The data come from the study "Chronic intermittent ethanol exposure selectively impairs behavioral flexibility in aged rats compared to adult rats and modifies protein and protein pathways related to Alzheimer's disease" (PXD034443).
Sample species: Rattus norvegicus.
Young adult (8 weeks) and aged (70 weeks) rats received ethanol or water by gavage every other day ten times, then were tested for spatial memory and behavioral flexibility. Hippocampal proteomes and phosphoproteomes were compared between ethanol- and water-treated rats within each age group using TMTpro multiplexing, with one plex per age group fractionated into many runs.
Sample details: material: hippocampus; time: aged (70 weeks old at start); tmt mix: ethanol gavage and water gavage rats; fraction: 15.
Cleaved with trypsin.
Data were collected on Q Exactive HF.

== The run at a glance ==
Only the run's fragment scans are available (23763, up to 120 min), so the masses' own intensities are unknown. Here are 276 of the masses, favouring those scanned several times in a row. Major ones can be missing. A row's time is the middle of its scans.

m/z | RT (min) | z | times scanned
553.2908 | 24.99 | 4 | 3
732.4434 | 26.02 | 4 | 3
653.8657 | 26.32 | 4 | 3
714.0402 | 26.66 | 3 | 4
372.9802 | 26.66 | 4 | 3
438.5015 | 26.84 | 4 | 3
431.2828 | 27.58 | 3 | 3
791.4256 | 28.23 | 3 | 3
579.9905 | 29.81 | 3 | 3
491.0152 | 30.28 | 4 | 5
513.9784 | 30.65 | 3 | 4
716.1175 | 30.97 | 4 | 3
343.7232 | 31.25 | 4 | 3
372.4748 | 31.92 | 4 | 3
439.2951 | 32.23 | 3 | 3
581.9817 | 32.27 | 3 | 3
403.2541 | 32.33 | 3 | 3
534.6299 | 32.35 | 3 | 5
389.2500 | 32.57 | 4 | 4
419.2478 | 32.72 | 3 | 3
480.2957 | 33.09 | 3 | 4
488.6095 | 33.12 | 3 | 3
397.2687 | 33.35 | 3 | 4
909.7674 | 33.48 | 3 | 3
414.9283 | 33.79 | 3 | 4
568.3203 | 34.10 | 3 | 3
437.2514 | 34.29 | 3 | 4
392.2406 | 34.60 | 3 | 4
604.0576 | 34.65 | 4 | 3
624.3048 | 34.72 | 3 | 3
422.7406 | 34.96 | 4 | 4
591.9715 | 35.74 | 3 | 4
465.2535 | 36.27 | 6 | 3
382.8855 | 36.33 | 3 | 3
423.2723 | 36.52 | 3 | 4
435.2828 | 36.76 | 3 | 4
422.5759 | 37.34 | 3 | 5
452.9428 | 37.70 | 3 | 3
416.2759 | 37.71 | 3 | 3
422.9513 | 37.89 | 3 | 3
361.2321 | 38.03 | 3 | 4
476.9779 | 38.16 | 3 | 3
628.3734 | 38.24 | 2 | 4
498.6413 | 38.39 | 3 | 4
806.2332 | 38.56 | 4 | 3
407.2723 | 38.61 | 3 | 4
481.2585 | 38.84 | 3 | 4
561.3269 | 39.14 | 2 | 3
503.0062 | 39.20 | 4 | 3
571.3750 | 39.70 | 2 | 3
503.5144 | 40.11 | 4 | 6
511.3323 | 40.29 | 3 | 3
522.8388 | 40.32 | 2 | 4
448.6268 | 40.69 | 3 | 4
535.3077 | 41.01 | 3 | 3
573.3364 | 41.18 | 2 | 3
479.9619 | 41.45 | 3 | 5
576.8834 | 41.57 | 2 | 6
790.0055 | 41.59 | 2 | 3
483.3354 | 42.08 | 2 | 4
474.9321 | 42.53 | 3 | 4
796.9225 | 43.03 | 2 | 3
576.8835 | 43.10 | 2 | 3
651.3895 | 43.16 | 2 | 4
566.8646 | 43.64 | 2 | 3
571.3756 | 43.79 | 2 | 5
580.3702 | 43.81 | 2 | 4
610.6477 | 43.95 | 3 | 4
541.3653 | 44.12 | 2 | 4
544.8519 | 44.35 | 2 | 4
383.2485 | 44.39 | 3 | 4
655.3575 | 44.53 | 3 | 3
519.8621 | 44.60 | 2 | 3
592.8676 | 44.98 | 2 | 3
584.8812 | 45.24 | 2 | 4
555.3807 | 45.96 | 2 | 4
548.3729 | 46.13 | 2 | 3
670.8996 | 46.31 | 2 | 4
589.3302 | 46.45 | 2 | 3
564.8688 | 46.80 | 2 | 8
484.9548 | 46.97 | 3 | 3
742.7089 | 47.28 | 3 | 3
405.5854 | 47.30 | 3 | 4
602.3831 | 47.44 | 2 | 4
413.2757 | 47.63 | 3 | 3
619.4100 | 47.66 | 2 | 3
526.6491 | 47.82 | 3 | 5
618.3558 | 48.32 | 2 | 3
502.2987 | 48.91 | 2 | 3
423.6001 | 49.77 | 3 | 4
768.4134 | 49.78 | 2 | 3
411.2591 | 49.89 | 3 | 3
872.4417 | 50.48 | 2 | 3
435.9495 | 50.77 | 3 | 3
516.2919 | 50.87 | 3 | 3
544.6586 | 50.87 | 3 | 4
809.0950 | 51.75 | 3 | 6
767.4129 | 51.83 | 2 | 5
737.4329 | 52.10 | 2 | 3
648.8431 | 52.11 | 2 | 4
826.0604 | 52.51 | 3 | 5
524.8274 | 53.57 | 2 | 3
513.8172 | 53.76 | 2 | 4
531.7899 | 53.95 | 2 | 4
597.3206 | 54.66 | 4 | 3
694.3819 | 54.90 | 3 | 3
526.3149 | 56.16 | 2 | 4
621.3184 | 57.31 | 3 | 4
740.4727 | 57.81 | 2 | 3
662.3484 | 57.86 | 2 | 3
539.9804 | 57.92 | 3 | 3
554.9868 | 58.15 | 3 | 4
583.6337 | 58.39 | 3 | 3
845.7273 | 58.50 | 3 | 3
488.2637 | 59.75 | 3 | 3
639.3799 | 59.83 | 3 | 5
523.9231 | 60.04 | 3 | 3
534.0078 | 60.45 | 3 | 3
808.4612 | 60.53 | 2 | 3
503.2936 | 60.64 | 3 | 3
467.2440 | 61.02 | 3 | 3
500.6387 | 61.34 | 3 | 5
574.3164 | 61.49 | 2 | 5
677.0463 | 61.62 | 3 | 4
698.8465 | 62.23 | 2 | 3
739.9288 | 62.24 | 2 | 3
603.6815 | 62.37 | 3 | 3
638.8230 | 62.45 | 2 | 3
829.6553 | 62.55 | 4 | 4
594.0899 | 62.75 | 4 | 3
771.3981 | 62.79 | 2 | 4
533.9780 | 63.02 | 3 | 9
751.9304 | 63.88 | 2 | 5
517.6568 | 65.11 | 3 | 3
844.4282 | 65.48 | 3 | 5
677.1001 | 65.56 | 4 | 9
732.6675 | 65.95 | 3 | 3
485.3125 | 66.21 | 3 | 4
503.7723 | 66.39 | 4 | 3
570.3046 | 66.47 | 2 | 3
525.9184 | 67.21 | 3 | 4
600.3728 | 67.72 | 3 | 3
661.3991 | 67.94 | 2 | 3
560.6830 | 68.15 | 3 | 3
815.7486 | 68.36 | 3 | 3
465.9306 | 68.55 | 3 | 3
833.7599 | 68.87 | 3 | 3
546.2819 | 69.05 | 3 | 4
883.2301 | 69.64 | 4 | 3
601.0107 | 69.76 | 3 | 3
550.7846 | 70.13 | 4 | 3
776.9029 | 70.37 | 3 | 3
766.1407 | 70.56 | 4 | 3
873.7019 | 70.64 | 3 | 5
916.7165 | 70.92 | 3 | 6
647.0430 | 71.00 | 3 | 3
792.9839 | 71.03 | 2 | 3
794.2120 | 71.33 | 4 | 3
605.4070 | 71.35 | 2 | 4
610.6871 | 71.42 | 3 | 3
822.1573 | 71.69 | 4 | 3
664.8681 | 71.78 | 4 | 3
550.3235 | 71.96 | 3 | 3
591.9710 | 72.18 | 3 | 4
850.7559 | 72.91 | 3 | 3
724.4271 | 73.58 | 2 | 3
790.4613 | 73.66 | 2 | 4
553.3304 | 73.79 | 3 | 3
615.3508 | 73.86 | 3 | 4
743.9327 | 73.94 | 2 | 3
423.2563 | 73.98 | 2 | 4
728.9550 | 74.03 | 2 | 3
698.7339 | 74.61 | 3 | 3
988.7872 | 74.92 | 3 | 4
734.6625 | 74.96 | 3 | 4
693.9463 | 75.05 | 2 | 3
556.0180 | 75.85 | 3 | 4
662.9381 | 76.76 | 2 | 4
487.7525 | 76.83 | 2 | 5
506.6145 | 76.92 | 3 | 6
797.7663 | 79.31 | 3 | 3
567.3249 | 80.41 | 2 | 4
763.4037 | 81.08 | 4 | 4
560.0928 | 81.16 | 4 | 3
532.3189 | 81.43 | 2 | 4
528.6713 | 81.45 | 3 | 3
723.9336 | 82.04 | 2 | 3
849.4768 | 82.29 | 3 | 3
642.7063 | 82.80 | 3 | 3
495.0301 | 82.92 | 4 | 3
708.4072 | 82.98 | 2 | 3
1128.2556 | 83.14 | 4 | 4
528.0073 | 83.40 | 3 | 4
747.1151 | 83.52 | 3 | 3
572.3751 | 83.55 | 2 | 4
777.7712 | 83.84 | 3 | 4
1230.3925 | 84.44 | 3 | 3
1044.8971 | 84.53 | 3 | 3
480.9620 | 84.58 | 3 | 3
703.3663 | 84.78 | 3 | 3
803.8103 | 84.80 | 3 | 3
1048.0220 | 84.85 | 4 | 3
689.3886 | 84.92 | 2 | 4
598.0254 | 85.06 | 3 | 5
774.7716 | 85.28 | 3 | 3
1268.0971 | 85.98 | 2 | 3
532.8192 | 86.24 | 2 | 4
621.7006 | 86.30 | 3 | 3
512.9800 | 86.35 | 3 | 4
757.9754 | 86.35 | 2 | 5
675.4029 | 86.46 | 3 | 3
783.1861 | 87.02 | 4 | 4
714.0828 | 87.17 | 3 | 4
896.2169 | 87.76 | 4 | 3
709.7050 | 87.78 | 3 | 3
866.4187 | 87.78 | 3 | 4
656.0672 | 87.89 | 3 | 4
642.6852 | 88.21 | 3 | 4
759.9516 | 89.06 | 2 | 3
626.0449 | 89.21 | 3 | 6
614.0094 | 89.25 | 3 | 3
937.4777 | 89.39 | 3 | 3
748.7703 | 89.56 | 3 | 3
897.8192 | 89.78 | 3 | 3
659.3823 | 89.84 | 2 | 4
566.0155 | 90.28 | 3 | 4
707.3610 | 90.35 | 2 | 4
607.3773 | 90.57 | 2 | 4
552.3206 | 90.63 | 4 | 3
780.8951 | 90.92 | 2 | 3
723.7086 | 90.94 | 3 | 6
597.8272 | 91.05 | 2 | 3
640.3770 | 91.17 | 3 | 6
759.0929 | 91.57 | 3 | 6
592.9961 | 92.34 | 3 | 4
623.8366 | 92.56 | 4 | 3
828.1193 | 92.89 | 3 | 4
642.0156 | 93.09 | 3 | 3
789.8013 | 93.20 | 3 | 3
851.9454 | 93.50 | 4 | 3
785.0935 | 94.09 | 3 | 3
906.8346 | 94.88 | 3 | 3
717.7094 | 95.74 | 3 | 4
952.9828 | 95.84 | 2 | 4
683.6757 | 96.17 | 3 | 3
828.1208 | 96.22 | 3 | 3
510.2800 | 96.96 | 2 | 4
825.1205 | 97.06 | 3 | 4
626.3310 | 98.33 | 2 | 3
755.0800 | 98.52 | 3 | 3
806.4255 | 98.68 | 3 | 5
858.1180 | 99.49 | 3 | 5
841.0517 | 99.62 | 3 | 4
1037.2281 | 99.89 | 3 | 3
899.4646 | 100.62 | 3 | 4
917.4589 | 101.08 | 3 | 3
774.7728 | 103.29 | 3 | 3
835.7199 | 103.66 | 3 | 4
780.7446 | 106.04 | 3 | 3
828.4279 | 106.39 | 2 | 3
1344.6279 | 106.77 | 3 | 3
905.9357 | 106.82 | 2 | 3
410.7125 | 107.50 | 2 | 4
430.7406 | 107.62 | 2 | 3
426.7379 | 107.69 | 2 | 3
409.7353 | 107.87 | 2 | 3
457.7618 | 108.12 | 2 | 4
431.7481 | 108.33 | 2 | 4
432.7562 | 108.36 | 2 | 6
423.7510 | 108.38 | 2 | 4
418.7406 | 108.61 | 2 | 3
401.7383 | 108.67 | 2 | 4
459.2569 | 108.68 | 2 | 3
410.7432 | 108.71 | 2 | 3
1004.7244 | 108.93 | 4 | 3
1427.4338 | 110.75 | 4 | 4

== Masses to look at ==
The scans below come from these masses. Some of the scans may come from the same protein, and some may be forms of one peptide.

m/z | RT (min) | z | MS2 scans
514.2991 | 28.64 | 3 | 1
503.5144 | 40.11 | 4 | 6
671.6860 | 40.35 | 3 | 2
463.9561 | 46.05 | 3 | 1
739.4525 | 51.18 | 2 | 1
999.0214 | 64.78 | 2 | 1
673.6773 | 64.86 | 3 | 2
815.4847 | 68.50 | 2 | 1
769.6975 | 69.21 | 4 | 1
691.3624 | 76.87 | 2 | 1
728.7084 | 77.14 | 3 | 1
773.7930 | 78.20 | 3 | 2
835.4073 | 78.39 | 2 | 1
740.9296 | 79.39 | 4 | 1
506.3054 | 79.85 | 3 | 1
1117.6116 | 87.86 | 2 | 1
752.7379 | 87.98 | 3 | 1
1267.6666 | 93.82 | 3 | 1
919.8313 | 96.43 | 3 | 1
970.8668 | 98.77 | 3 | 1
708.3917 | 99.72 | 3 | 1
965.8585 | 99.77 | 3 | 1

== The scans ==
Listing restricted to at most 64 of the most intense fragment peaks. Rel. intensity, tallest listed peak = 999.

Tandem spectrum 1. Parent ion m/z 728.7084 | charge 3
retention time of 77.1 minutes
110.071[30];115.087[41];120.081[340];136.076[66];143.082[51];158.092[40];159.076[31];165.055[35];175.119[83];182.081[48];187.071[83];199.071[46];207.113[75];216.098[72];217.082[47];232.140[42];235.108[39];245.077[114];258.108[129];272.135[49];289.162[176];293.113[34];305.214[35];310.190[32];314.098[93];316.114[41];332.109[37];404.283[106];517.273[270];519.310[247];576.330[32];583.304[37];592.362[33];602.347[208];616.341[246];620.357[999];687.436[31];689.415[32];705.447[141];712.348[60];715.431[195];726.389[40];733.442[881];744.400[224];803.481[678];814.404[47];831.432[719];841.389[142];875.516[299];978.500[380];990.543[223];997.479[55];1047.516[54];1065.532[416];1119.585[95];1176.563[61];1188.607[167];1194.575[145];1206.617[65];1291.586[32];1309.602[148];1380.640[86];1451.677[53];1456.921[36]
Fragment annotation: 175.119 [y1], 232.140 [y2], 289.162 [y3], 517.273 [y5], 616.341 [y6], 744.400 [y7], 831.432 [y8], 978.500 [y9], 1065.532 [y10], 1194.575 [y11], 1309.602 [y12], 1380.640 [y13], 1451.677 [y14], 404.283 [b1], 519.310 [b2], 620.357 [b3], 733.442 [b4], 875.516 [b6], 990.543 [b7], 1119.585 [b8], 1206.617 [b9], 158.092 [y1-17], 272.135 [y3-17], 726.389 [y7-18], 814.404 [y8-17], 1047.516 [y10-18], 1176.563 [y11-18], 1291.586 [y12-18], 602.347 [b3-18], 715.431 [b4-18], 1188.607 [b9-18], 592.362 [a3], 705.447 [a4], 115.087 [int(AA-28)], 143.082 [int(AA)], 159.076 [int(AD-28)], 187.071 [int(AD)], 199.071 [int(DT-18)], 207.113 [int(SF-28)], 216.098 [int(SQ)], 217.082 [int(DT)], 235.108 [int(SF)], 245.077 [int(DE)], 258.108 [int(AAD)], 314.098 [int(DES-18)], 316.114 [int(ADE)], 332.109 [int(DES)], 120.081 [imm. F], 305.214 [tag ion]
Match: (tmtpro)-VDTIAADESFSQVDLGGR [99%]

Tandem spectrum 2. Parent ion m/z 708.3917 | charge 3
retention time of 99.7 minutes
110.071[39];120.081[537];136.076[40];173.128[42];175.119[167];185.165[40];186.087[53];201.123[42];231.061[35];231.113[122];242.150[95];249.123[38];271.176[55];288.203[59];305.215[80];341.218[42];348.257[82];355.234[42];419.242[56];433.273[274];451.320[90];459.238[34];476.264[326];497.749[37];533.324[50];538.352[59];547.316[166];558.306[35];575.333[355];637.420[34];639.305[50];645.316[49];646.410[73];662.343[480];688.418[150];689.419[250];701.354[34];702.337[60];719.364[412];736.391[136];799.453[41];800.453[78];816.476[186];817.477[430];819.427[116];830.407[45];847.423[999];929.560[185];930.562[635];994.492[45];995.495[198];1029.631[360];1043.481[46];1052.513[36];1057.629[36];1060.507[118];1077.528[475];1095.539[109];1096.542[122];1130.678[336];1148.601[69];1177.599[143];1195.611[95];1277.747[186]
Fragment annotation: 175.119 [y1], 288.203 [y2], 419.242 [y3], 476.264 [y4], 575.333 [y5], 688.418 [y6], 816.476 [y7], 929.560 [y8], 433.273 [b1], 547.316 [b2], 662.343 [b3], 719.364 [b4], 847.423 [b5], 994.492 [b6], 1095.539 [b7], 271.176 [y2-17], 459.238 [y4-17], 558.306 [y5-17], 799.453 [y7-17], 645.316 [b3-17], 701.354 [b4-18], 702.337 [b4-17], 1077.528 [b7-18], 819.427 [a5], 173.128 [int(TV-28)], 186.087 [int(GQ)], 201.123 [int(TV)], 231.113 [int(FT-18)], 242.150 [int(IQ)], 249.123 [int(FT)], 341.218 [int(VIQ)], 355.234 [int(IQL)], 120.081 [imm. F], 305.215 [tag ion], 1096.542 [b7 13C]
Match: (tmtpro)-QNDGQFTVIQLVGMLR [99%]

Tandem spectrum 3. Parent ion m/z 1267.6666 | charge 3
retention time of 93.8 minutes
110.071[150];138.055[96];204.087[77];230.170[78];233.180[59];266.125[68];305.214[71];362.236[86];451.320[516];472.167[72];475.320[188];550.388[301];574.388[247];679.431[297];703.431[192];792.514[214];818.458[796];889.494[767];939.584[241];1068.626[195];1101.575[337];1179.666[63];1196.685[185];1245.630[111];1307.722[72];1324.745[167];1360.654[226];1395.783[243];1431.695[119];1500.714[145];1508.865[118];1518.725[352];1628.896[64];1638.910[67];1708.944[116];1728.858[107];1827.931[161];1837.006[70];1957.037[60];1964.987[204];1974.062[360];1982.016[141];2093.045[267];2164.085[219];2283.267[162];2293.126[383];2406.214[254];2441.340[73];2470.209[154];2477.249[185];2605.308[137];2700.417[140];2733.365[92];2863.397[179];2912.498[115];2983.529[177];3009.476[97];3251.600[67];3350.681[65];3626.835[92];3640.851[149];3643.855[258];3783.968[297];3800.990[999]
Fragment annotation: 451.320 [y1], 550.388 [y2], 679.431 [y3], 792.514 [y4], 939.584 [y5], 1068.626 [y6], 1196.685 [y7], 1324.745 [y8], 1395.783 [y9], 1508.865 [y10], 1708.944 [y12], 1837.006 [y13], 1974.062 [y14], 2283.267 [y17], 2441.340 [y19], 2700.417 [y22], 2912.498 [y24], 2983.529 [y25], 362.236 [b1], 475.320 [b2], 574.388 [b3], 703.431 [b4], 818.458 [b5], 889.494 [b6], 1101.575 [b8], 1245.630 [b10], 1360.654 [b11], 1431.695 [b12], 1518.725 [b13], 1728.858 [b15], 1827.931 [b16], 1964.987 [b17], 2093.045 [b18], 2164.085 [b19], 2293.126 [b20], 2406.214 [b21], 2477.249 [b22], 2605.308 [b23], 2733.365 [b24], 3009.476 [b26], 3251.600 [b28], 3350.681 [b29], 1179.666 [y7-17], 1307.722 [y8-17], 1957.037 [y14-17], 1500.714 [b13-18], 3800.990 [prec], 266.125 [int(HQ)], 472.167 [int(PDGSD)], 110.071 [imm. H], 305.214 [tag ion]
Match: (tmtpro)-GLVEDAPDGSDASPLVHQAELAQQEFLEVK(tmtpro) [99%]

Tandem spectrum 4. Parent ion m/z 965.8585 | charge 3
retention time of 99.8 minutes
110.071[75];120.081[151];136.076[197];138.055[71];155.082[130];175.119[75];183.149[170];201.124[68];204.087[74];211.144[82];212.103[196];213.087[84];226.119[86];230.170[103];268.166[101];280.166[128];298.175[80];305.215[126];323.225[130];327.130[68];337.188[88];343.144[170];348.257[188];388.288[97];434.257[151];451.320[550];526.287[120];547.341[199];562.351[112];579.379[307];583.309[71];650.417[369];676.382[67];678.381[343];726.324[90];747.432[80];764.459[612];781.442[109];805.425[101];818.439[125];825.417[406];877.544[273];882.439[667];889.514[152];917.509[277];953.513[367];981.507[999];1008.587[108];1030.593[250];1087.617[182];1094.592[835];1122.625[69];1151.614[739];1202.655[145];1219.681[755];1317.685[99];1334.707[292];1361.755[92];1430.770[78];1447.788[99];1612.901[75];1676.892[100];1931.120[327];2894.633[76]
Fragment annotation: 451.320 [y1], 579.379 [y2], 650.417 [y3], 764.459 [y4], 877.544 [y5], 1008.587 [y6], 1122.625 [y7], 1219.681 [y8], 1334.707 [y9], 1447.788 [y10], 434.257 [b1], 547.341 [b2], 678.381 [b3], 825.417 [b4], 882.439 [b5], 981.507 [b6], 1094.592 [b7], 1151.614 [b8], 1361.755 [b10], 1676.892 [b13], 562.351 [y2-17], 747.432 [y4-17], 1202.655 [y8-17], 1317.685 [y9-17], 818.439 [b5-64], 917.509 [b6-64], 1030.593 [b7-64], 1087.617 [b8-64], 1430.770 [b11-18], 1612.901 [b13-64], 953.513 [a6], 155.082 [int(GP)], 183.149 [int(PL-28)], 201.124 [int(LS)], 211.144 [int(PL)], 212.103 [int(PN)], 213.087 [int(DP)], 268.166 [int(LGP)], 280.166 [int(PLS-18)], 298.175 [int(PLS)], 327.130 [int(DPN)], 343.144 [int(PNM)], 526.287 [int(PLSID)], 305.215 [tag ion]
Match: (tmtpro)-ELMM(ox)GVLGPLSIDPNMLNAQK(tmtpro) [98%]

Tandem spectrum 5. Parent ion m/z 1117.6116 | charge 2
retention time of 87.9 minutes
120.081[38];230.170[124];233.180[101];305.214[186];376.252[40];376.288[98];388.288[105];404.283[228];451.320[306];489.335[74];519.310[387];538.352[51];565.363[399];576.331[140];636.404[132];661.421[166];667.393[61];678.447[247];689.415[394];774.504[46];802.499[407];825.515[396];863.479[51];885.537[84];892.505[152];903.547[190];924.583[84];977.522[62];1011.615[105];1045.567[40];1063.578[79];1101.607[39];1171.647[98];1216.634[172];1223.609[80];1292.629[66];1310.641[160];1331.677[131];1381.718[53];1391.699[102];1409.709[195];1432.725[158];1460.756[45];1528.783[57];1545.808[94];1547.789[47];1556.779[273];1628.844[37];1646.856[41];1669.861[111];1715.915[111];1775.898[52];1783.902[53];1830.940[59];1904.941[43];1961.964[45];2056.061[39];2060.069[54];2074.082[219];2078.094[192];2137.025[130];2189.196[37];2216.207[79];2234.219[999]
Fragment annotation: 451.320 [y1], 565.363 [y2], 678.447 [y3], 825.515 [y4], 924.583 [y5], 1011.615 [y6], 1171.647 [y7], 1331.677 [y8], 1432.725 [y9], 1545.808 [y10], 1715.915 [y12], 1830.940 [y13], 404.283 [b1], 519.310 [b2], 576.331 [b3], 689.415 [b4], 802.499 [b5], 903.547 [b6], 1063.578 [b7], 1223.609 [b8], 1310.641 [b9], 1409.709 [b10], 1556.779 [b11], 1669.861 [b12], 1783.902 [b13], 661.421 [y3-17], 1528.783 [y10-17], 885.537 [b6-18], 1045.567 [b7-18], 1292.629 [b9-18], 1391.699 [b10-18], 376.288 [a1], 774.504 [a5], 1381.718 [a10], 2234.219 [prec], 120.081 [imm. F], 305.214 [tag ion]
Match: (tmtpro)-VDGLLTC(cam)C(cam)SVFINK(tmtpro) [99%]

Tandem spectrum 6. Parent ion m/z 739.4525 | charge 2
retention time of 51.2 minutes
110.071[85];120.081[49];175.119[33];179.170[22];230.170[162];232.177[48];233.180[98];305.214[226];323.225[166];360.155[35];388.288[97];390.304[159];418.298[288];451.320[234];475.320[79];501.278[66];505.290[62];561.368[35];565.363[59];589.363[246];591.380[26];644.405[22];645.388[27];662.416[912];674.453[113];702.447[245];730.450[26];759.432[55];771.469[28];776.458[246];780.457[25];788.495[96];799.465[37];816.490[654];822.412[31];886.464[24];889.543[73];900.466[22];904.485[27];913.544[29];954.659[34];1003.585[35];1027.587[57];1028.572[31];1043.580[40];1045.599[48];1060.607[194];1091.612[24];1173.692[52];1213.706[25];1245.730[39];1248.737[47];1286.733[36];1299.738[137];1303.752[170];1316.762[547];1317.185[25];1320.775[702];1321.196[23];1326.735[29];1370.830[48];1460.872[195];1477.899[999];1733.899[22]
Fragment annotation: 451.320 [y1], 565.363 [y2], 662.416 [y3], 776.458 [y4], 889.543 [y5], 1003.585 [y6], 1060.607 [y7], 418.298 [b1], 475.320 [b2], 589.363 [b3], 702.447 [b4], 816.490 [b5], 913.544 [b6], 1027.587 [b7], 644.405 [y3-18], 645.388 [y3-17], 759.432 [y4-17], 1043.580 [y7-17], 799.465 [b5-17], 390.304 [a1], 561.368 [a3], 674.453 [a4], 788.495 [a5], 730.450 [prec-18^2+], 1477.899 [prec], 305.214 [tag ion]
Match: (tmtpro)-IGNLNPNK(tmtpro) [99%]

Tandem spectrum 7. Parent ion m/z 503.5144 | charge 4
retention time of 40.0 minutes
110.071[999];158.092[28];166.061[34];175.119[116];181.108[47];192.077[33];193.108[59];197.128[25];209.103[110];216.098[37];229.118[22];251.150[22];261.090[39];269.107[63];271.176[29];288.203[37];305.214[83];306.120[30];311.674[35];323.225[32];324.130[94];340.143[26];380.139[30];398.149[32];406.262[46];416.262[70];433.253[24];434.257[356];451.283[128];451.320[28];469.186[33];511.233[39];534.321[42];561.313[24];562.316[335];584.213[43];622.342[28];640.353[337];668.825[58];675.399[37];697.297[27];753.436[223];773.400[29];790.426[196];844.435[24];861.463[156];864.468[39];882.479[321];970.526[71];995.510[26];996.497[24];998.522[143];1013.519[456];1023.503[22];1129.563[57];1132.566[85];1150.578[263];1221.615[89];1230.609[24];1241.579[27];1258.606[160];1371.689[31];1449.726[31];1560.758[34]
Fragment annotation: 175.119 [y1], 288.203 [y2], 416.262 [y3], 640.353 [y5], 753.436 [y6], 882.479 [y7], 1013.519 [y8], 1150.578 [y9], 1221.615 [y10], 668.825 [y11^2+], 1449.726 [y12], 434.257 [b1], 562.316 [b2], 675.399 [b3], 790.426 [b4], 861.463 [b5], 998.522 [b6], 1129.563 [b7], 1258.606 [b8], 1371.689 [b9], 158.092 [y1-17], 271.176 [y2-17], 622.342 [y5-18], 311.674 [y5-18^2+], 864.468 [y7-18], 995.510 [y8-18], 996.497 [y8-17], 1132.566 [y9-18], 1560.758 [y13-17], 773.400 [b4-17], 844.435 [b5-17], 1241.579 [b8-17], 406.262 [a1], 534.321 [a2], 970.526 [a6], 1230.609 [a8], 181.108 [int(AH-28)], 209.103 [int(AH)], 216.098 [int(SQ)], 229.118 [int(LD)], 251.150 [int(LH)], 261.090 [int(ME)], 269.107 [int(HM)], 324.130 [int(DAH)], 340.143 [int(AHM)], 380.139 [int(HME-18)], 398.149 [int(HME)], 469.186 [int(AHME)], 511.233 [int(HMEL)], 110.071 [imm. H], 305.214 [tag ion]
Match: (tmtpro)-EQLDAHMELHSQLR [99%]

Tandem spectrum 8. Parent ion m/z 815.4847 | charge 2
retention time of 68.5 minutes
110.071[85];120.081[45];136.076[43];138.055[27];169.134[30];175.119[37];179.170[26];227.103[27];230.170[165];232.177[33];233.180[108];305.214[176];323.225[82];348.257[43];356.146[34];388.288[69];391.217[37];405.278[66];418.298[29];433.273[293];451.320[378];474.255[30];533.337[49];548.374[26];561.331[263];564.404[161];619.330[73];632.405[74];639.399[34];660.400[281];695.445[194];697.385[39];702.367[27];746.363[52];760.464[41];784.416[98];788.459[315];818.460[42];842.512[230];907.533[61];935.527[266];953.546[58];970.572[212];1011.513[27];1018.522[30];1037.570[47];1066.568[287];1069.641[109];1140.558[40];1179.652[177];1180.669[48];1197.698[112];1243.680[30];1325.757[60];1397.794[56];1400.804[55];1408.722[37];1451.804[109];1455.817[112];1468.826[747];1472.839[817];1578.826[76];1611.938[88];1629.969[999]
Fragment annotation: 451.320 [y1], 564.404 [y2], 695.445 [y3], 842.512 [y4], 970.572 [y5], 1069.641 [y6], 1197.698 [y7], 433.273 [b1], 561.331 [b2], 660.400 [b3], 788.459 [b4], 935.527 [b5], 1066.568 [b6], 1179.652 [b7], 953.546 [y5-17], 1180.669 [y7-17], 405.278 [a1], 533.337 [a2], 632.405 [a3], 760.464 [a4], 907.533 [a5], 1629.969 [prec], 120.081 [imm. F], 305.214 [tag ion]
Match: (tmtpro)-QQVQFMLK(tmtpro) [99%]

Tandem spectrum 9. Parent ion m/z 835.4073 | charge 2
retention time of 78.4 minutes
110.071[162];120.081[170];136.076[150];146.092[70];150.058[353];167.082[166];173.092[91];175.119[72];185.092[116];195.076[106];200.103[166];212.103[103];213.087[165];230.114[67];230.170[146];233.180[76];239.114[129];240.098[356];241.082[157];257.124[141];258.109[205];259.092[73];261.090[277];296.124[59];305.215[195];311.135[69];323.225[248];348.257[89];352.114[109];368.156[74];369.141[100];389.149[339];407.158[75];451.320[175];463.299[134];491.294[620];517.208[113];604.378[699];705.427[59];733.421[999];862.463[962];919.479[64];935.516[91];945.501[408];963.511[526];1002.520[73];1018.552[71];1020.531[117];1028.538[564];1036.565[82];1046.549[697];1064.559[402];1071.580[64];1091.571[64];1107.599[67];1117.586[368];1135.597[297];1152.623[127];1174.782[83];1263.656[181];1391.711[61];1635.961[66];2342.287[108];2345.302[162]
Fragment annotation: 150.058 [y1], 407.158 [y3], 491.294 [b1], 604.378 [b2], 733.421 [b3], 862.463 [b4], 963.511 [b5], 1064.559 [b6], 1135.597 [b7], 1263.656 [b8], 1391.711 [b9], 261.090 [y2-18], 389.149 [y3-18], 517.208 [y4-18], 945.501 [b5-18], 1046.549 [b6-18], 1117.586 [b7-18], 463.299 [a1], 705.427 [a3], 935.516 [a5], 1036.565 [a6], 1107.599 [a7], 173.092 [int(TA)], 200.103 [int(AQ)], 230.114 [int(QE-28)], 240.098 [int(QE-18)], 241.082 [int(EE-18)], 257.124 [int(QQ)], 258.109 [int(QE)], 259.092 [int(EE)], 305.215 [tag ion]
Match: (tmtpro)-WIEETTAQQEM [99%]

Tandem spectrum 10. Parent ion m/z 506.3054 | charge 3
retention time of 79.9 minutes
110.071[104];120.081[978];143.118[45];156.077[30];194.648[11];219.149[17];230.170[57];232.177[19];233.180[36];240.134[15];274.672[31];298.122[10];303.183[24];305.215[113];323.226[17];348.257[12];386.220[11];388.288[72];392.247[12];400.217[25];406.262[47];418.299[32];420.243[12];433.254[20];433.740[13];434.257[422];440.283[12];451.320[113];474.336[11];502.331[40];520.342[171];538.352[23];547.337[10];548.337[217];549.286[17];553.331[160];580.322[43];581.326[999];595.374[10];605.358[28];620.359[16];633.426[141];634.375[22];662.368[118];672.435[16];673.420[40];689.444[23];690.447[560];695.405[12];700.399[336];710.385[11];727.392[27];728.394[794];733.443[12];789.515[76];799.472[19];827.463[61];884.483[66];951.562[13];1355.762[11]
Fragment annotation: 451.320 [y1], 520.342 [y2], 633.426 [y3], 690.447 [y4], 789.515 [y5], 434.257 [b1], 581.326 [b2], 728.394 [b3], 827.463 [b4], 884.483 [b5], 502.331 [y2-18], 672.435 [y4-18], 673.420 [y4-17], 710.385 [b3-18], 406.262 [a1], 553.331 [a2], 700.399 [a3], 799.472 [a4], 240.134 [int(GLS(-h2o))], 120.081 [imm. F], 305.215 [tag ion]
Match: (tmtpro)-EFFVGLS(-h2o)K(tmtpro) [90%]

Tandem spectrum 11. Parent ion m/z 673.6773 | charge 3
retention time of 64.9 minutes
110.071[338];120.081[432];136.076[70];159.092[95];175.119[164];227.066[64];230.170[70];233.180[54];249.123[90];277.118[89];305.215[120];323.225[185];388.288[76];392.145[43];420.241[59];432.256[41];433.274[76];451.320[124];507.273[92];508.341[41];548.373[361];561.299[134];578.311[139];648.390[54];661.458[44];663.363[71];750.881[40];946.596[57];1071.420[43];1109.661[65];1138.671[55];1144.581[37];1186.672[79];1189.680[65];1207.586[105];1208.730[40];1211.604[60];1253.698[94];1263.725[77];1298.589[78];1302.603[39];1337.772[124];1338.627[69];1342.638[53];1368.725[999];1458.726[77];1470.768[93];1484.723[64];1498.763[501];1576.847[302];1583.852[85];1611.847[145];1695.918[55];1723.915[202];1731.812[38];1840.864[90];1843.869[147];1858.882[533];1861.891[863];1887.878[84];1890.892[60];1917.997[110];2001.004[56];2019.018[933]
Fragment annotation: 175.119 [y1], 432.256 [y4], 561.299 [y5], 1484.723 [y14], 648.390 [b3], 1458.726 [b11], 1731.812 [b14], 1071.420 [y10-17], 2019.018 [prec], 305.215 [tag ion]
Match: (tmtpro)-TELVAISSSEDEGSLR with a sodium ion in place of a proton (+21.982 Da); the site is not settled [40%]

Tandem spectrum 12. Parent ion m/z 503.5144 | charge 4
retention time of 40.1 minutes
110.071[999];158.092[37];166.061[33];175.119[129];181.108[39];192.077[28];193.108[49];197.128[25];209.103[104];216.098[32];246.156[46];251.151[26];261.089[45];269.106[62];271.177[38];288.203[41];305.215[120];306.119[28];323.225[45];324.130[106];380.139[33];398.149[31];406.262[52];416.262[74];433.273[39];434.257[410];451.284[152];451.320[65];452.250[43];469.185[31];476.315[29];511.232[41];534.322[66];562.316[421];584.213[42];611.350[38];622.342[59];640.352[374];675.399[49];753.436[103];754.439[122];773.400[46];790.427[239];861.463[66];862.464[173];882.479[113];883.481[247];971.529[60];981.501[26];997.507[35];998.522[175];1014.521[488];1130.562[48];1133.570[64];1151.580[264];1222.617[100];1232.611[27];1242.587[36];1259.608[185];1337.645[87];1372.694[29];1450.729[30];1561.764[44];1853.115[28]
Same precursor as scan 7 and at about the same time. Shared peaks include that scan's b5, b6, y1, y2, y3, y5, y6 and y7.
Fragment annotation: 175.119 [y1], 288.203 [y2], 416.262 [y3], 640.352 [y5], 753.436 [y6], 882.479 [y7], 434.257 [b1], 562.316 [b2], 675.399 [b3], 790.427 [b4], 861.463 [b5], 998.522 [b6], 158.092 [y1-17], 271.177 [y2-17], 622.342 [y5-18], 773.400 [b4-17], 981.501 [b6-17], 406.262 [a1], 534.322 [a2], 181.108 [int(AH-28)], 209.103 [int(AH)], 216.098 [int(SQ)], 251.151 [int(LH)], 261.089 [int(ME)], 269.106 [int(HM)], 324.130 [int(DAH)], 380.139 [int(HME-18)], 398.149 [int(HME)], 469.185 [int(AHME)], 511.232 [int(HMEL)], 110.071 [imm. H], 305.215 [tag ion]
Match: (tmtpro)-EQLDAHMELHSQLR [99%]

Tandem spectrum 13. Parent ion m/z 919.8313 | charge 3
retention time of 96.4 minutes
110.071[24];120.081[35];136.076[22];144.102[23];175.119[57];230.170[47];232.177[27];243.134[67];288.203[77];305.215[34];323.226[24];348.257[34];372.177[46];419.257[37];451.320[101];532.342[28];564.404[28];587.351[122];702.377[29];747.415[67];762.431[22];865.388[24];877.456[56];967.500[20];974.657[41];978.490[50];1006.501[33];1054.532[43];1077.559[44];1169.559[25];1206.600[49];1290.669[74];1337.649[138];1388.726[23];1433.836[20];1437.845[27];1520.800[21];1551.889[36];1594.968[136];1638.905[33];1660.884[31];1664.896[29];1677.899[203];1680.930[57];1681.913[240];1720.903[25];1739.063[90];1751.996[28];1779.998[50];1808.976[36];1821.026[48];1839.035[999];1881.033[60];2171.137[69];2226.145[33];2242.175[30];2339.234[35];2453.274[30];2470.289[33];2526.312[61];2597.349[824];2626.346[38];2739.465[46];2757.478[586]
Fragment annotation: 175.119 [y1], 288.203 [y2], 587.351 [y5], 702.377 [y6], 978.490 [y8], 1077.559 [y9], 1206.600 [y10], 1638.905 [y11], 1751.996 [y12], 1881.033 [y13], 2226.145 [y16], 2339.234 [y17], 419.257 [b1], 532.342 [b2], 762.431 [b4], 877.456 [b5], 1006.501 [b6], 1551.889 [b8], 1680.930 [b9], 1779.998 [b10], 2171.137 [b13], 2242.175 [b14], 2470.289 [b16], 1054.532 [y15-17^2+], 2453.274 [b16-17], 2757.478 [prec], 120.081 [imm. F], 305.215 [tag ion]
Match: (tmtpro)-NITEDELK(tmtpro)EVFEDAVEIR [99%]

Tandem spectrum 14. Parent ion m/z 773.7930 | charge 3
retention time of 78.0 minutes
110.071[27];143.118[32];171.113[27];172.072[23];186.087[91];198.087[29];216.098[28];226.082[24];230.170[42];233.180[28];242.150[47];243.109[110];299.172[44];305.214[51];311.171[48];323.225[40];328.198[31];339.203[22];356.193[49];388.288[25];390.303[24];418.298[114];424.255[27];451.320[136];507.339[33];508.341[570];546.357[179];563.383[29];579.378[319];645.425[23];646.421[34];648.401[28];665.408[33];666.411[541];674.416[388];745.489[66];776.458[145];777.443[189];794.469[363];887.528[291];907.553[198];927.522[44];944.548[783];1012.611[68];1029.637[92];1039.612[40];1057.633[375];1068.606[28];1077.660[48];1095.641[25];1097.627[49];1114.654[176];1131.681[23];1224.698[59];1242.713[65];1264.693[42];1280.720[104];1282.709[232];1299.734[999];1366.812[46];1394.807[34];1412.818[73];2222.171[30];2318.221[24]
Fragment annotation: 451.320 [y1], 508.341 [y2], 579.378 [y3], 666.411 [y4], 794.469 [y5], 907.553 [y6], 1077.660 [y8], 418.298 [b1], 546.357 [b2], 674.416 [b3], 887.528 [b5], 944.548 [b6], 1057.633 [b7], 1114.654 [b8], 1242.713 [b9], 1299.734 [b10], 1412.818 [b11], 648.401 [y4-18], 776.458 [y5-18], 777.443 [y5-17], 927.522 [b6-17], 1097.627 [b8-17], 1224.698 [b9-18], 1282.709 [b10-17], 1394.807 [b11-18], 390.303 [a1], 646.421 [a3], 1029.637 [a7], 143.118 [int(GL-28)], 171.113 [int(GL)], 172.072 [int(NG)], 186.087 [int(GQ)], 198.087 [int(QS-18)], 216.098 [int(QS)], 242.150 [int(IQ)], 243.109 [int(GQG)], 299.172 [int(LGQ)], 356.193 [int(QQV)], 305.214 [tag ion]
Match: (tmtpro)-LQQVNGLGQGLIQSAGK(tmtpro) [99%]

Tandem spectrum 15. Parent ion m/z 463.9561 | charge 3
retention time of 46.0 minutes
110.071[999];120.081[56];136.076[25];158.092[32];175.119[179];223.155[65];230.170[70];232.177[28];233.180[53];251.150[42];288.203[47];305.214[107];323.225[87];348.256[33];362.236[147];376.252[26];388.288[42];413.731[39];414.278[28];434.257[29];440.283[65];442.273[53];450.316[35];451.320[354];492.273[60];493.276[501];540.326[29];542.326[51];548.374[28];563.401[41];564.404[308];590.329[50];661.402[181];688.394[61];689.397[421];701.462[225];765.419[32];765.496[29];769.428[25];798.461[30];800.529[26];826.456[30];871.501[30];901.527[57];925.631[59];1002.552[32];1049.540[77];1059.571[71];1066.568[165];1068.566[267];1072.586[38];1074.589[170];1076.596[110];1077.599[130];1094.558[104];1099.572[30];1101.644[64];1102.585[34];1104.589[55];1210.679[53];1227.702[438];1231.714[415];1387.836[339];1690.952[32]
Fragment annotation: 451.320 [y1], 564.404 [y2], 701.462 [y3], 800.529 [y4], 362.236 [b1], 493.276 [b2], 590.329 [b3], 689.397 [b4], 826.456 [b5], 413.731 [b5^2+], 661.402 [a4], 798.461 [a5], 223.155 [int(HL-28)], 251.150 [int(HL)], 110.071 [imm. H], 305.214 [tag ion]
Match: (tmtpro)-GMPVHLK(tmtpro) [99%]

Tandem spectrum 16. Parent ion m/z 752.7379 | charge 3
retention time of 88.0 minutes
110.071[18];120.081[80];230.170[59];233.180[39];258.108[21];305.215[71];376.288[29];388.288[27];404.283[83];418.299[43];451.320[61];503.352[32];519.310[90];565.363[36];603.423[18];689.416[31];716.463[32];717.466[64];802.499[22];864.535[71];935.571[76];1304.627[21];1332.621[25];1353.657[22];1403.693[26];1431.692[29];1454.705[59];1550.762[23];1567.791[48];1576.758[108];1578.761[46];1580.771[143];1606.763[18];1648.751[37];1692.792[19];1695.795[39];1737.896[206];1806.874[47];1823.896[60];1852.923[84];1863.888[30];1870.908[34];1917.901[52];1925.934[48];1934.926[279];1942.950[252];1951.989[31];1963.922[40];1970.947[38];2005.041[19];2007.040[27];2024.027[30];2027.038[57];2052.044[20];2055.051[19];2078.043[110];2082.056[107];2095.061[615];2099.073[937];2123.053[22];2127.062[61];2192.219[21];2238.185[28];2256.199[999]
Fragment annotation: nothing assigned
Match: no confident match

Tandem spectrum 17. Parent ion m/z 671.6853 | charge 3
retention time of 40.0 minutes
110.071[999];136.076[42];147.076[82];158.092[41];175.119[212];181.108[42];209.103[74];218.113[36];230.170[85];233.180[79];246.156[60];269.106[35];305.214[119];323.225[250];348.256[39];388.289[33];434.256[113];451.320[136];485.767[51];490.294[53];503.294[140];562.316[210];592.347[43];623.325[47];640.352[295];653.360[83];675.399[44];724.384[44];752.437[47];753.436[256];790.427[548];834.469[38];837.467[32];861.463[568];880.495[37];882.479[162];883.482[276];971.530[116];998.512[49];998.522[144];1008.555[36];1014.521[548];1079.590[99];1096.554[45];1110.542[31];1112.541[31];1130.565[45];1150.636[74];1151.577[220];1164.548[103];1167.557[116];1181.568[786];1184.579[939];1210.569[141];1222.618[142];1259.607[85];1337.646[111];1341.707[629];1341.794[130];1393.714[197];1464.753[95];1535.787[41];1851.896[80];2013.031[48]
Fragment annotation: 175.119 [y1], 503.294 [y4], 640.352 [y5], 753.436 [y6], 882.479 [y7], 434.256 [b1], 562.316 [b2], 675.399 [b3], 790.427 [b4], 861.463 [b5], 998.522 [b6], 158.092 [y1-17], 623.325 [y5-17], 1112.541 [b7-17], 110.071 [imm. H], 305.214 [tag ion], 883.482 [y7 13C]
Match: (tmtpro)-EQLDAHMELHSQLR as its M+2 isotope [99%]

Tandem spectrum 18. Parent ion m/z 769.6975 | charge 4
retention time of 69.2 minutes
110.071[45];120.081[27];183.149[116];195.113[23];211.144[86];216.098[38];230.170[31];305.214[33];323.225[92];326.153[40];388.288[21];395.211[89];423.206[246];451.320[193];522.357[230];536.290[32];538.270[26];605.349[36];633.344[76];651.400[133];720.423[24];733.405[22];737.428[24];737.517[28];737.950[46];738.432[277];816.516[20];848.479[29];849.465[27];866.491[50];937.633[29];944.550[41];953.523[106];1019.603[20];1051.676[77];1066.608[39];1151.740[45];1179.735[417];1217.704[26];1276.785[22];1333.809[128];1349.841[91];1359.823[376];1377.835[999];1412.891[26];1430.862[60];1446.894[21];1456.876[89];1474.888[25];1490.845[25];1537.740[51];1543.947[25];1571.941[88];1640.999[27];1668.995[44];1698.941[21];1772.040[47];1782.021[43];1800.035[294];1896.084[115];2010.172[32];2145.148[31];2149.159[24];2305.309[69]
Fragment annotation: 451.320 [y1], 522.357 [y2], 651.400 [y3], 738.432 [y4], 866.491 [y5], 953.523 [y6], 1066.608 [y7], 1698.941 [y13], 737.517 [b1], 937.633 [b3], 1051.676 [b4], 1179.735 [b5], 1276.785 [b6], 1377.835 [b7], 1474.888 [b8], 737.950 [b8^2+], 1571.941 [b9], 1668.995 [b10], 1800.035 [b11], 2010.172 [b13], 720.423 [y4-18], 848.479 [y5-18], 849.465 [y5-17], 1359.823 [b7-18], 1456.876 [b8-18], 1782.021 [b11-18], 1151.740 [a5], 1349.841 [a7], 1446.894 [a8], 1543.947 [a9], 1640.999 [a10], 1772.040 [a11], 183.149 [int(PI-28)], 195.113 [int(PP)], 211.144 [int(PI)], 216.098 [int(SQ)], 326.153 [int(PPM)], 423.206 [int(PPPM)], 536.290 [int(PPMPI)], 633.344 [int(PPPMPI)], 305.214 [tag ion]
Match: (tmtpro)-K(tmtpro)SLNQPTPPPMPILSQSEAK(tmtpro) [99%]

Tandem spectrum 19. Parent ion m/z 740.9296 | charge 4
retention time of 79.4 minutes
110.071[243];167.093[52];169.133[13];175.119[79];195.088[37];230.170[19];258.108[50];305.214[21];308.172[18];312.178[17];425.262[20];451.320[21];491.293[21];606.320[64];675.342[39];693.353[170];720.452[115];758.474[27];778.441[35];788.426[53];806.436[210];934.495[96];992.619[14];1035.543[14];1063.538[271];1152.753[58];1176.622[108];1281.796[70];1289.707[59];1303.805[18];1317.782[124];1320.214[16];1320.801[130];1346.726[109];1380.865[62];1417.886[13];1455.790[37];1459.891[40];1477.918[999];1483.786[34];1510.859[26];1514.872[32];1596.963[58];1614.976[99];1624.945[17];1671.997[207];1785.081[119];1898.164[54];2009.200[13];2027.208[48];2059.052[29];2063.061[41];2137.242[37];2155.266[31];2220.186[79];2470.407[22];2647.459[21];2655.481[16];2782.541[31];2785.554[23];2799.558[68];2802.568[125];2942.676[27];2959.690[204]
Fragment annotation: 175.119 [y1], 312.178 [y2], 425.262 [y3], 720.452 [y6], 1152.753 [y7], 1281.796 [y8], 1380.865 [y9], 1477.918 [y10], 1614.976 [y11], 1671.997 [y12], 1785.081 [y13], 1898.164 [y14], 2027.208 [y15], 2155.266 [y16], 2470.407 [y19], 491.293 [b1], 606.320 [b2], 693.353 [b3], 806.436 [b4], 934.495 [b5], 1063.538 [b6], 1176.622 [b7], 1289.707 [b8], 1346.726 [b9], 1483.786 [b10], 1596.963 [y11-18], 2009.200 [y15-18], 2137.242 [y16-18], 675.342 [b3-18], 788.426 [b4-18], 778.441 [a4], 1035.543 [a6], 1455.790 [a10], 167.093 [int(GH-28)], 195.088 [int(GH)], 258.108 [int(QE)], 308.172 [int(LGH)], 758.474 [int(PVEK(tmtpro))], 110.071 [imm. H], 305.214 [tag ion]
Match: (tmtpro)-WDSIQELLGHPVEK(tmtpro)PVVLHR [99%]

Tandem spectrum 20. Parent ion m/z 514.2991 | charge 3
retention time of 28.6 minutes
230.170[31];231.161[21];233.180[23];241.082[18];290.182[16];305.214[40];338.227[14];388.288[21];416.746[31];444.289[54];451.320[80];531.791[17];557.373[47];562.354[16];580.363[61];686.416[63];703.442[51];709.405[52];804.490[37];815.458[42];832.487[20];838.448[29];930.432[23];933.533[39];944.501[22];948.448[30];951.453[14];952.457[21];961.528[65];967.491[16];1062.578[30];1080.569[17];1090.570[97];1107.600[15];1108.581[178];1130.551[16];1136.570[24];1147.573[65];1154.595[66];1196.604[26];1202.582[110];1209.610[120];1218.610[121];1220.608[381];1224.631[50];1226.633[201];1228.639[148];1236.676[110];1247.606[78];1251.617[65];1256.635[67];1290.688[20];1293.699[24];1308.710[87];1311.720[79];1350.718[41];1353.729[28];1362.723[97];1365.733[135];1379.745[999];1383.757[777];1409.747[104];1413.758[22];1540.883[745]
Fragment annotation: 451.320 [y1], 580.363 [y2], 709.405 [y3], 838.448 [y4], 967.491 [y5], 1080.569 [y6], 231.161 [b1^2+], 703.442 [b3], 832.487 [b4], 416.746 [b4^2+], 961.528 [b5], 1090.570 [b6], 562.354 [y2-18], 531.791 [y6-18^2+], 557.373 [b2-17], 686.416 [b3-17], 815.458 [b4-17], 944.501 [b5-17], 804.490 [a4], 933.533 [a5], 1062.578 [a6], 1540.883 [prec], 305.214 [tag ion]
Match: (tmtpro)-RLEEEEK(tmtpro) [90%]

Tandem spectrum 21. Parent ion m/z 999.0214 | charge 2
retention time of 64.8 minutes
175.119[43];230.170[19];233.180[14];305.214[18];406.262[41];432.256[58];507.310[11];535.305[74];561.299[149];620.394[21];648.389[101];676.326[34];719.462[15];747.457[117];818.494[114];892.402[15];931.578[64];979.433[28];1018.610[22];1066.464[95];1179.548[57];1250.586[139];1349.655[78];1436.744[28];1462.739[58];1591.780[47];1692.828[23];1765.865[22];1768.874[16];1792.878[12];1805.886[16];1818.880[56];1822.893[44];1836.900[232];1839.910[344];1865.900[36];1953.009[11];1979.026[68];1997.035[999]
Fragment annotation: 175.119 [y1], 432.256 [y4], 561.299 [y5], 676.326 [y6], 892.402 [y8], 979.433 [y9], 1066.464 [y10], 1179.548 [y11], 1250.586 [y12], 1349.655 [y13], 1462.739 [y14], 1591.780 [y15], 406.262 [b1], 535.305 [b2], 648.389 [b3], 747.457 [b4], 818.494 [b5], 931.578 [b6], 1018.610 [b7], 1436.744 [b11], 507.310 [a2], 620.394 [a3], 719.462 [a4], 1997.035 [prec], 305.214 [tag ion]
Match: (tmtpro)-TELVAISSSEDEGSLR [99%]

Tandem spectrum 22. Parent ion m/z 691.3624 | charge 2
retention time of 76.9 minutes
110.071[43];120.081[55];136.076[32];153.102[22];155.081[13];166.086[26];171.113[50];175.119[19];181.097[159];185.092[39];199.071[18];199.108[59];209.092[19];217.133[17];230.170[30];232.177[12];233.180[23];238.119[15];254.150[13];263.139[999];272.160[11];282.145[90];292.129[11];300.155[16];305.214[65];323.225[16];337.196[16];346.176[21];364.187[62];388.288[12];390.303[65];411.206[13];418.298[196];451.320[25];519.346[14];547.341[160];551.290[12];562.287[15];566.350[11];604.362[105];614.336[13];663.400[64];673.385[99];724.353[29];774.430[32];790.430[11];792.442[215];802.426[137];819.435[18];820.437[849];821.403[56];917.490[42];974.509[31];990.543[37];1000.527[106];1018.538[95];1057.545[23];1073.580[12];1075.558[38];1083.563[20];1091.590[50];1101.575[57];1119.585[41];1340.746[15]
Fragment annotation: 166.086 [y1], 263.139 [y2], 364.187 [y3], 562.287 [y5], 418.298 [b1], 547.341 [b2], 604.362 [b3], 820.437 [b5], 917.490 [b6], 1018.538 [b7], 1119.585 [b8], 346.176 [y3-18], 673.385 [b4-18], 802.426 [b5-18], 1000.527 [b7-18], 1101.575 [b8-18], 390.303 [a1], 519.346 [a2], 792.442 [a5], 990.543 [a7], 1091.590 [a8], 171.113 [int(PT-28)], 181.097 [int(PT-18)], 199.108 [int(PT)], 282.145 [int(PTT-18)], 300.155 [int(PTT)], 120.081 [imm. F], 305.214 [tag ion]
Match: (tmtpro)-IEGSEPTTPF [99%]

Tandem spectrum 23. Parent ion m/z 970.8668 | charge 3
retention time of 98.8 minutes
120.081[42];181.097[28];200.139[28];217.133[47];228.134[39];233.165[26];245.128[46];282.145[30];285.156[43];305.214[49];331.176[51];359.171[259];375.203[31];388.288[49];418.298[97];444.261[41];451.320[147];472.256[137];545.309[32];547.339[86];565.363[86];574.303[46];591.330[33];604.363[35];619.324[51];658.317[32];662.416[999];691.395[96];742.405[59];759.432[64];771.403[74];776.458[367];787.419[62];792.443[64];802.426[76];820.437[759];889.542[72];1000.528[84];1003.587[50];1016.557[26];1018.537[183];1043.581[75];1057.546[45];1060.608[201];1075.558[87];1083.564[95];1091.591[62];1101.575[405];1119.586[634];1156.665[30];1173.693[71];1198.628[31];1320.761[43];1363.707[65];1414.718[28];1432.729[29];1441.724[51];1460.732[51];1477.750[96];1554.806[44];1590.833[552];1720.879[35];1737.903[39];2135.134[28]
Relative to scan 6, the neutral mass is about 1432.69 Da heavier. Shared peaks include scan 6's b1, y1, y2, y3, y4, y5, y6 and y7. Shifted by that mass: that scan's b4 to 2135.134 (b17 here).
Fragment annotation: 451.320 [y1], 565.363 [y2], 662.416 [y3], 776.458 [y4], 889.542 [y5], 1003.587 [y6], 1060.608 [y7], 1173.693 [y8], 1320.761 [y9], 418.298 [b1], 547.339 [b2], 604.363 [b3], 691.395 [b4], 820.437 [b5], 1018.537 [b7], 1119.586 [b8], 1363.707 [b10], 1477.750 [b11], 1590.833 [b12], 1737.903 [b13], 2135.134 [b17], 759.432 [y4-17], 1043.581 [y7-17], 1156.665 [y8-17], 802.426 [b5-18], 1000.528 [b7-18], 1101.575 [b8-18], 1198.628 [b9-18], 1460.732 [b11-17], 1720.879 [b13-17], 792.443 [a5], 1091.591 [a8], 200.139 [int(NL-28)], 217.133 [int(PF-28)], 228.134 [int(NL)], 245.128 [int(PF)], 285.156 [int(IGN)], 359.171 [int(PFN)], 375.203 [int(FNL)], 472.256 [int(PFNL)], 619.324 [int(PFNLF)], 658.317 [int(PTTPFN)], 120.081 [imm. F], 305.214 [tag ion]
Match: (tmtpro)-IEGSEPTTPFNLFIGNLNPNK(tmtpro) [99%]

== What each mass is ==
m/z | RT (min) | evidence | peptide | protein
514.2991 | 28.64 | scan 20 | (tmtpro)-RLEEEEK(tmtpro) | Macf1 (or a close relative)
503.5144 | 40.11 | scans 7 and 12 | (tmtpro)-EQLDAHMELHSQLR | Macf1
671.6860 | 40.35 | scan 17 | (tmtpro)-EQLDAHMELHSQLR as its M+2 isotope | Macf1
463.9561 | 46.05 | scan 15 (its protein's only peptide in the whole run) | (tmtpro)-GMPVHLK(tmtpro) | Cox7a2 (rests on one peptide)
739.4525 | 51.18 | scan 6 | (tmtpro)-IGNLNPNK(tmtpro) | Ncl
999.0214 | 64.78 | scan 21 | (tmtpro)-TELVAISSSEDEGSLR | Macf1
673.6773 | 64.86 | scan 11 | (tmtpro)-TELVAISSSEDEGSLR + a sodium ion in place of a proton (+21.982 Da) (site open) (only a guess) | Macf1, if the peptide is right
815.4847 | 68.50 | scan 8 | (tmtpro)-QQVQFMLK(tmtpro) | Macf1
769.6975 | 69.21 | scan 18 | (tmtpro)-K(tmtpro)SLNQPTPPPMPILSQSEAK(tmtpro) | Macf1
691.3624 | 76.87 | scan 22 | (tmtpro)-IEGSEPTTPF | Ncl
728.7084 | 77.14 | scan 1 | (tmtpro)-VDTIAADESFSQVDLGGR | Ephb2
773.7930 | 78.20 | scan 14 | (tmtpro)-LQQVNGLGQGLIQSAGK(tmtpro) | Macf1
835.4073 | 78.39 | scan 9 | (tmtpro)-WIEETTAQQEM | Macf1
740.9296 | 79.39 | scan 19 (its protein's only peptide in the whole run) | (tmtpro)-WDSIQELLGHPVEK(tmtpro)PVVLHR | Phaf1 (rests on one peptide)
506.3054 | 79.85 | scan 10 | (tmtpro)-EFFVGLS(-h2o)K(tmtpro) | Ddah1 (or a close relative)
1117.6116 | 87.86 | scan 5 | (tmtpro)-VDGLLTC(cam)C(cam)SVFINK(tmtpro) | Ddah1
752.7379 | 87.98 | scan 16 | unknown | -
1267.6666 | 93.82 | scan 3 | (tmtpro)-GLVEDAPDGSDASPLVHQAELAQQEFLEVK(tmtpro) | Macf1
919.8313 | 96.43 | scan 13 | (tmtpro)-NITEDELK(tmtpro)EVFEDAVEIR | Ncl
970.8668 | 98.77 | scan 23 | (tmtpro)-IEGSEPTTPFNLFIGNLNPNK(tmtpro) | Ncl
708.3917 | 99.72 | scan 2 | (tmtpro)-QNDGQFTVIQLVGMLR | Ephb2
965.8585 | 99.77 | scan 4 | (tmtpro)-ELMM(ox)GVLGPLSIDPNMLNAQK(tmtpro) | Macf1

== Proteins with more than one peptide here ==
- Scans 1 and 2: 2 peptides of receptor protein-tyrosine kinase (Ephb2, F1MAJ0). These scans cover residues 250-267 and 827-842 of its 1100 residues.
- Scans 3, 4, 7, 8, 9, 12, 14, 17, 18, 20 and 21: 9 peptides of Microtubule-actin cross-linking factor 1 (Macf1, D3ZHV2). These scans cover residues 572-587, 1290-1300, 1412-1418, 2530-2558, 3013-3042, 3224-3240, 4412-4425 and 5008-5027 of its 5430 residues. 1 of the peptides could also come from a close relative. Scan 11 may belong here too.
- Scans 5 and 10: 2 peptides of N(G),N(G)-dimethylarginine dimethylaminohydrolase 1 (Ddah1, O08557). These scans cover residues 137-144 and 268-281 of its 285 residues. 1 of the peptides could also come from a close relative.
- Scans 6, 13, 22 and 23: 4 peptides of Nucleolin (Ncl, P13383). These scans cover residues 302-322 and 407-424 of its 713 residues.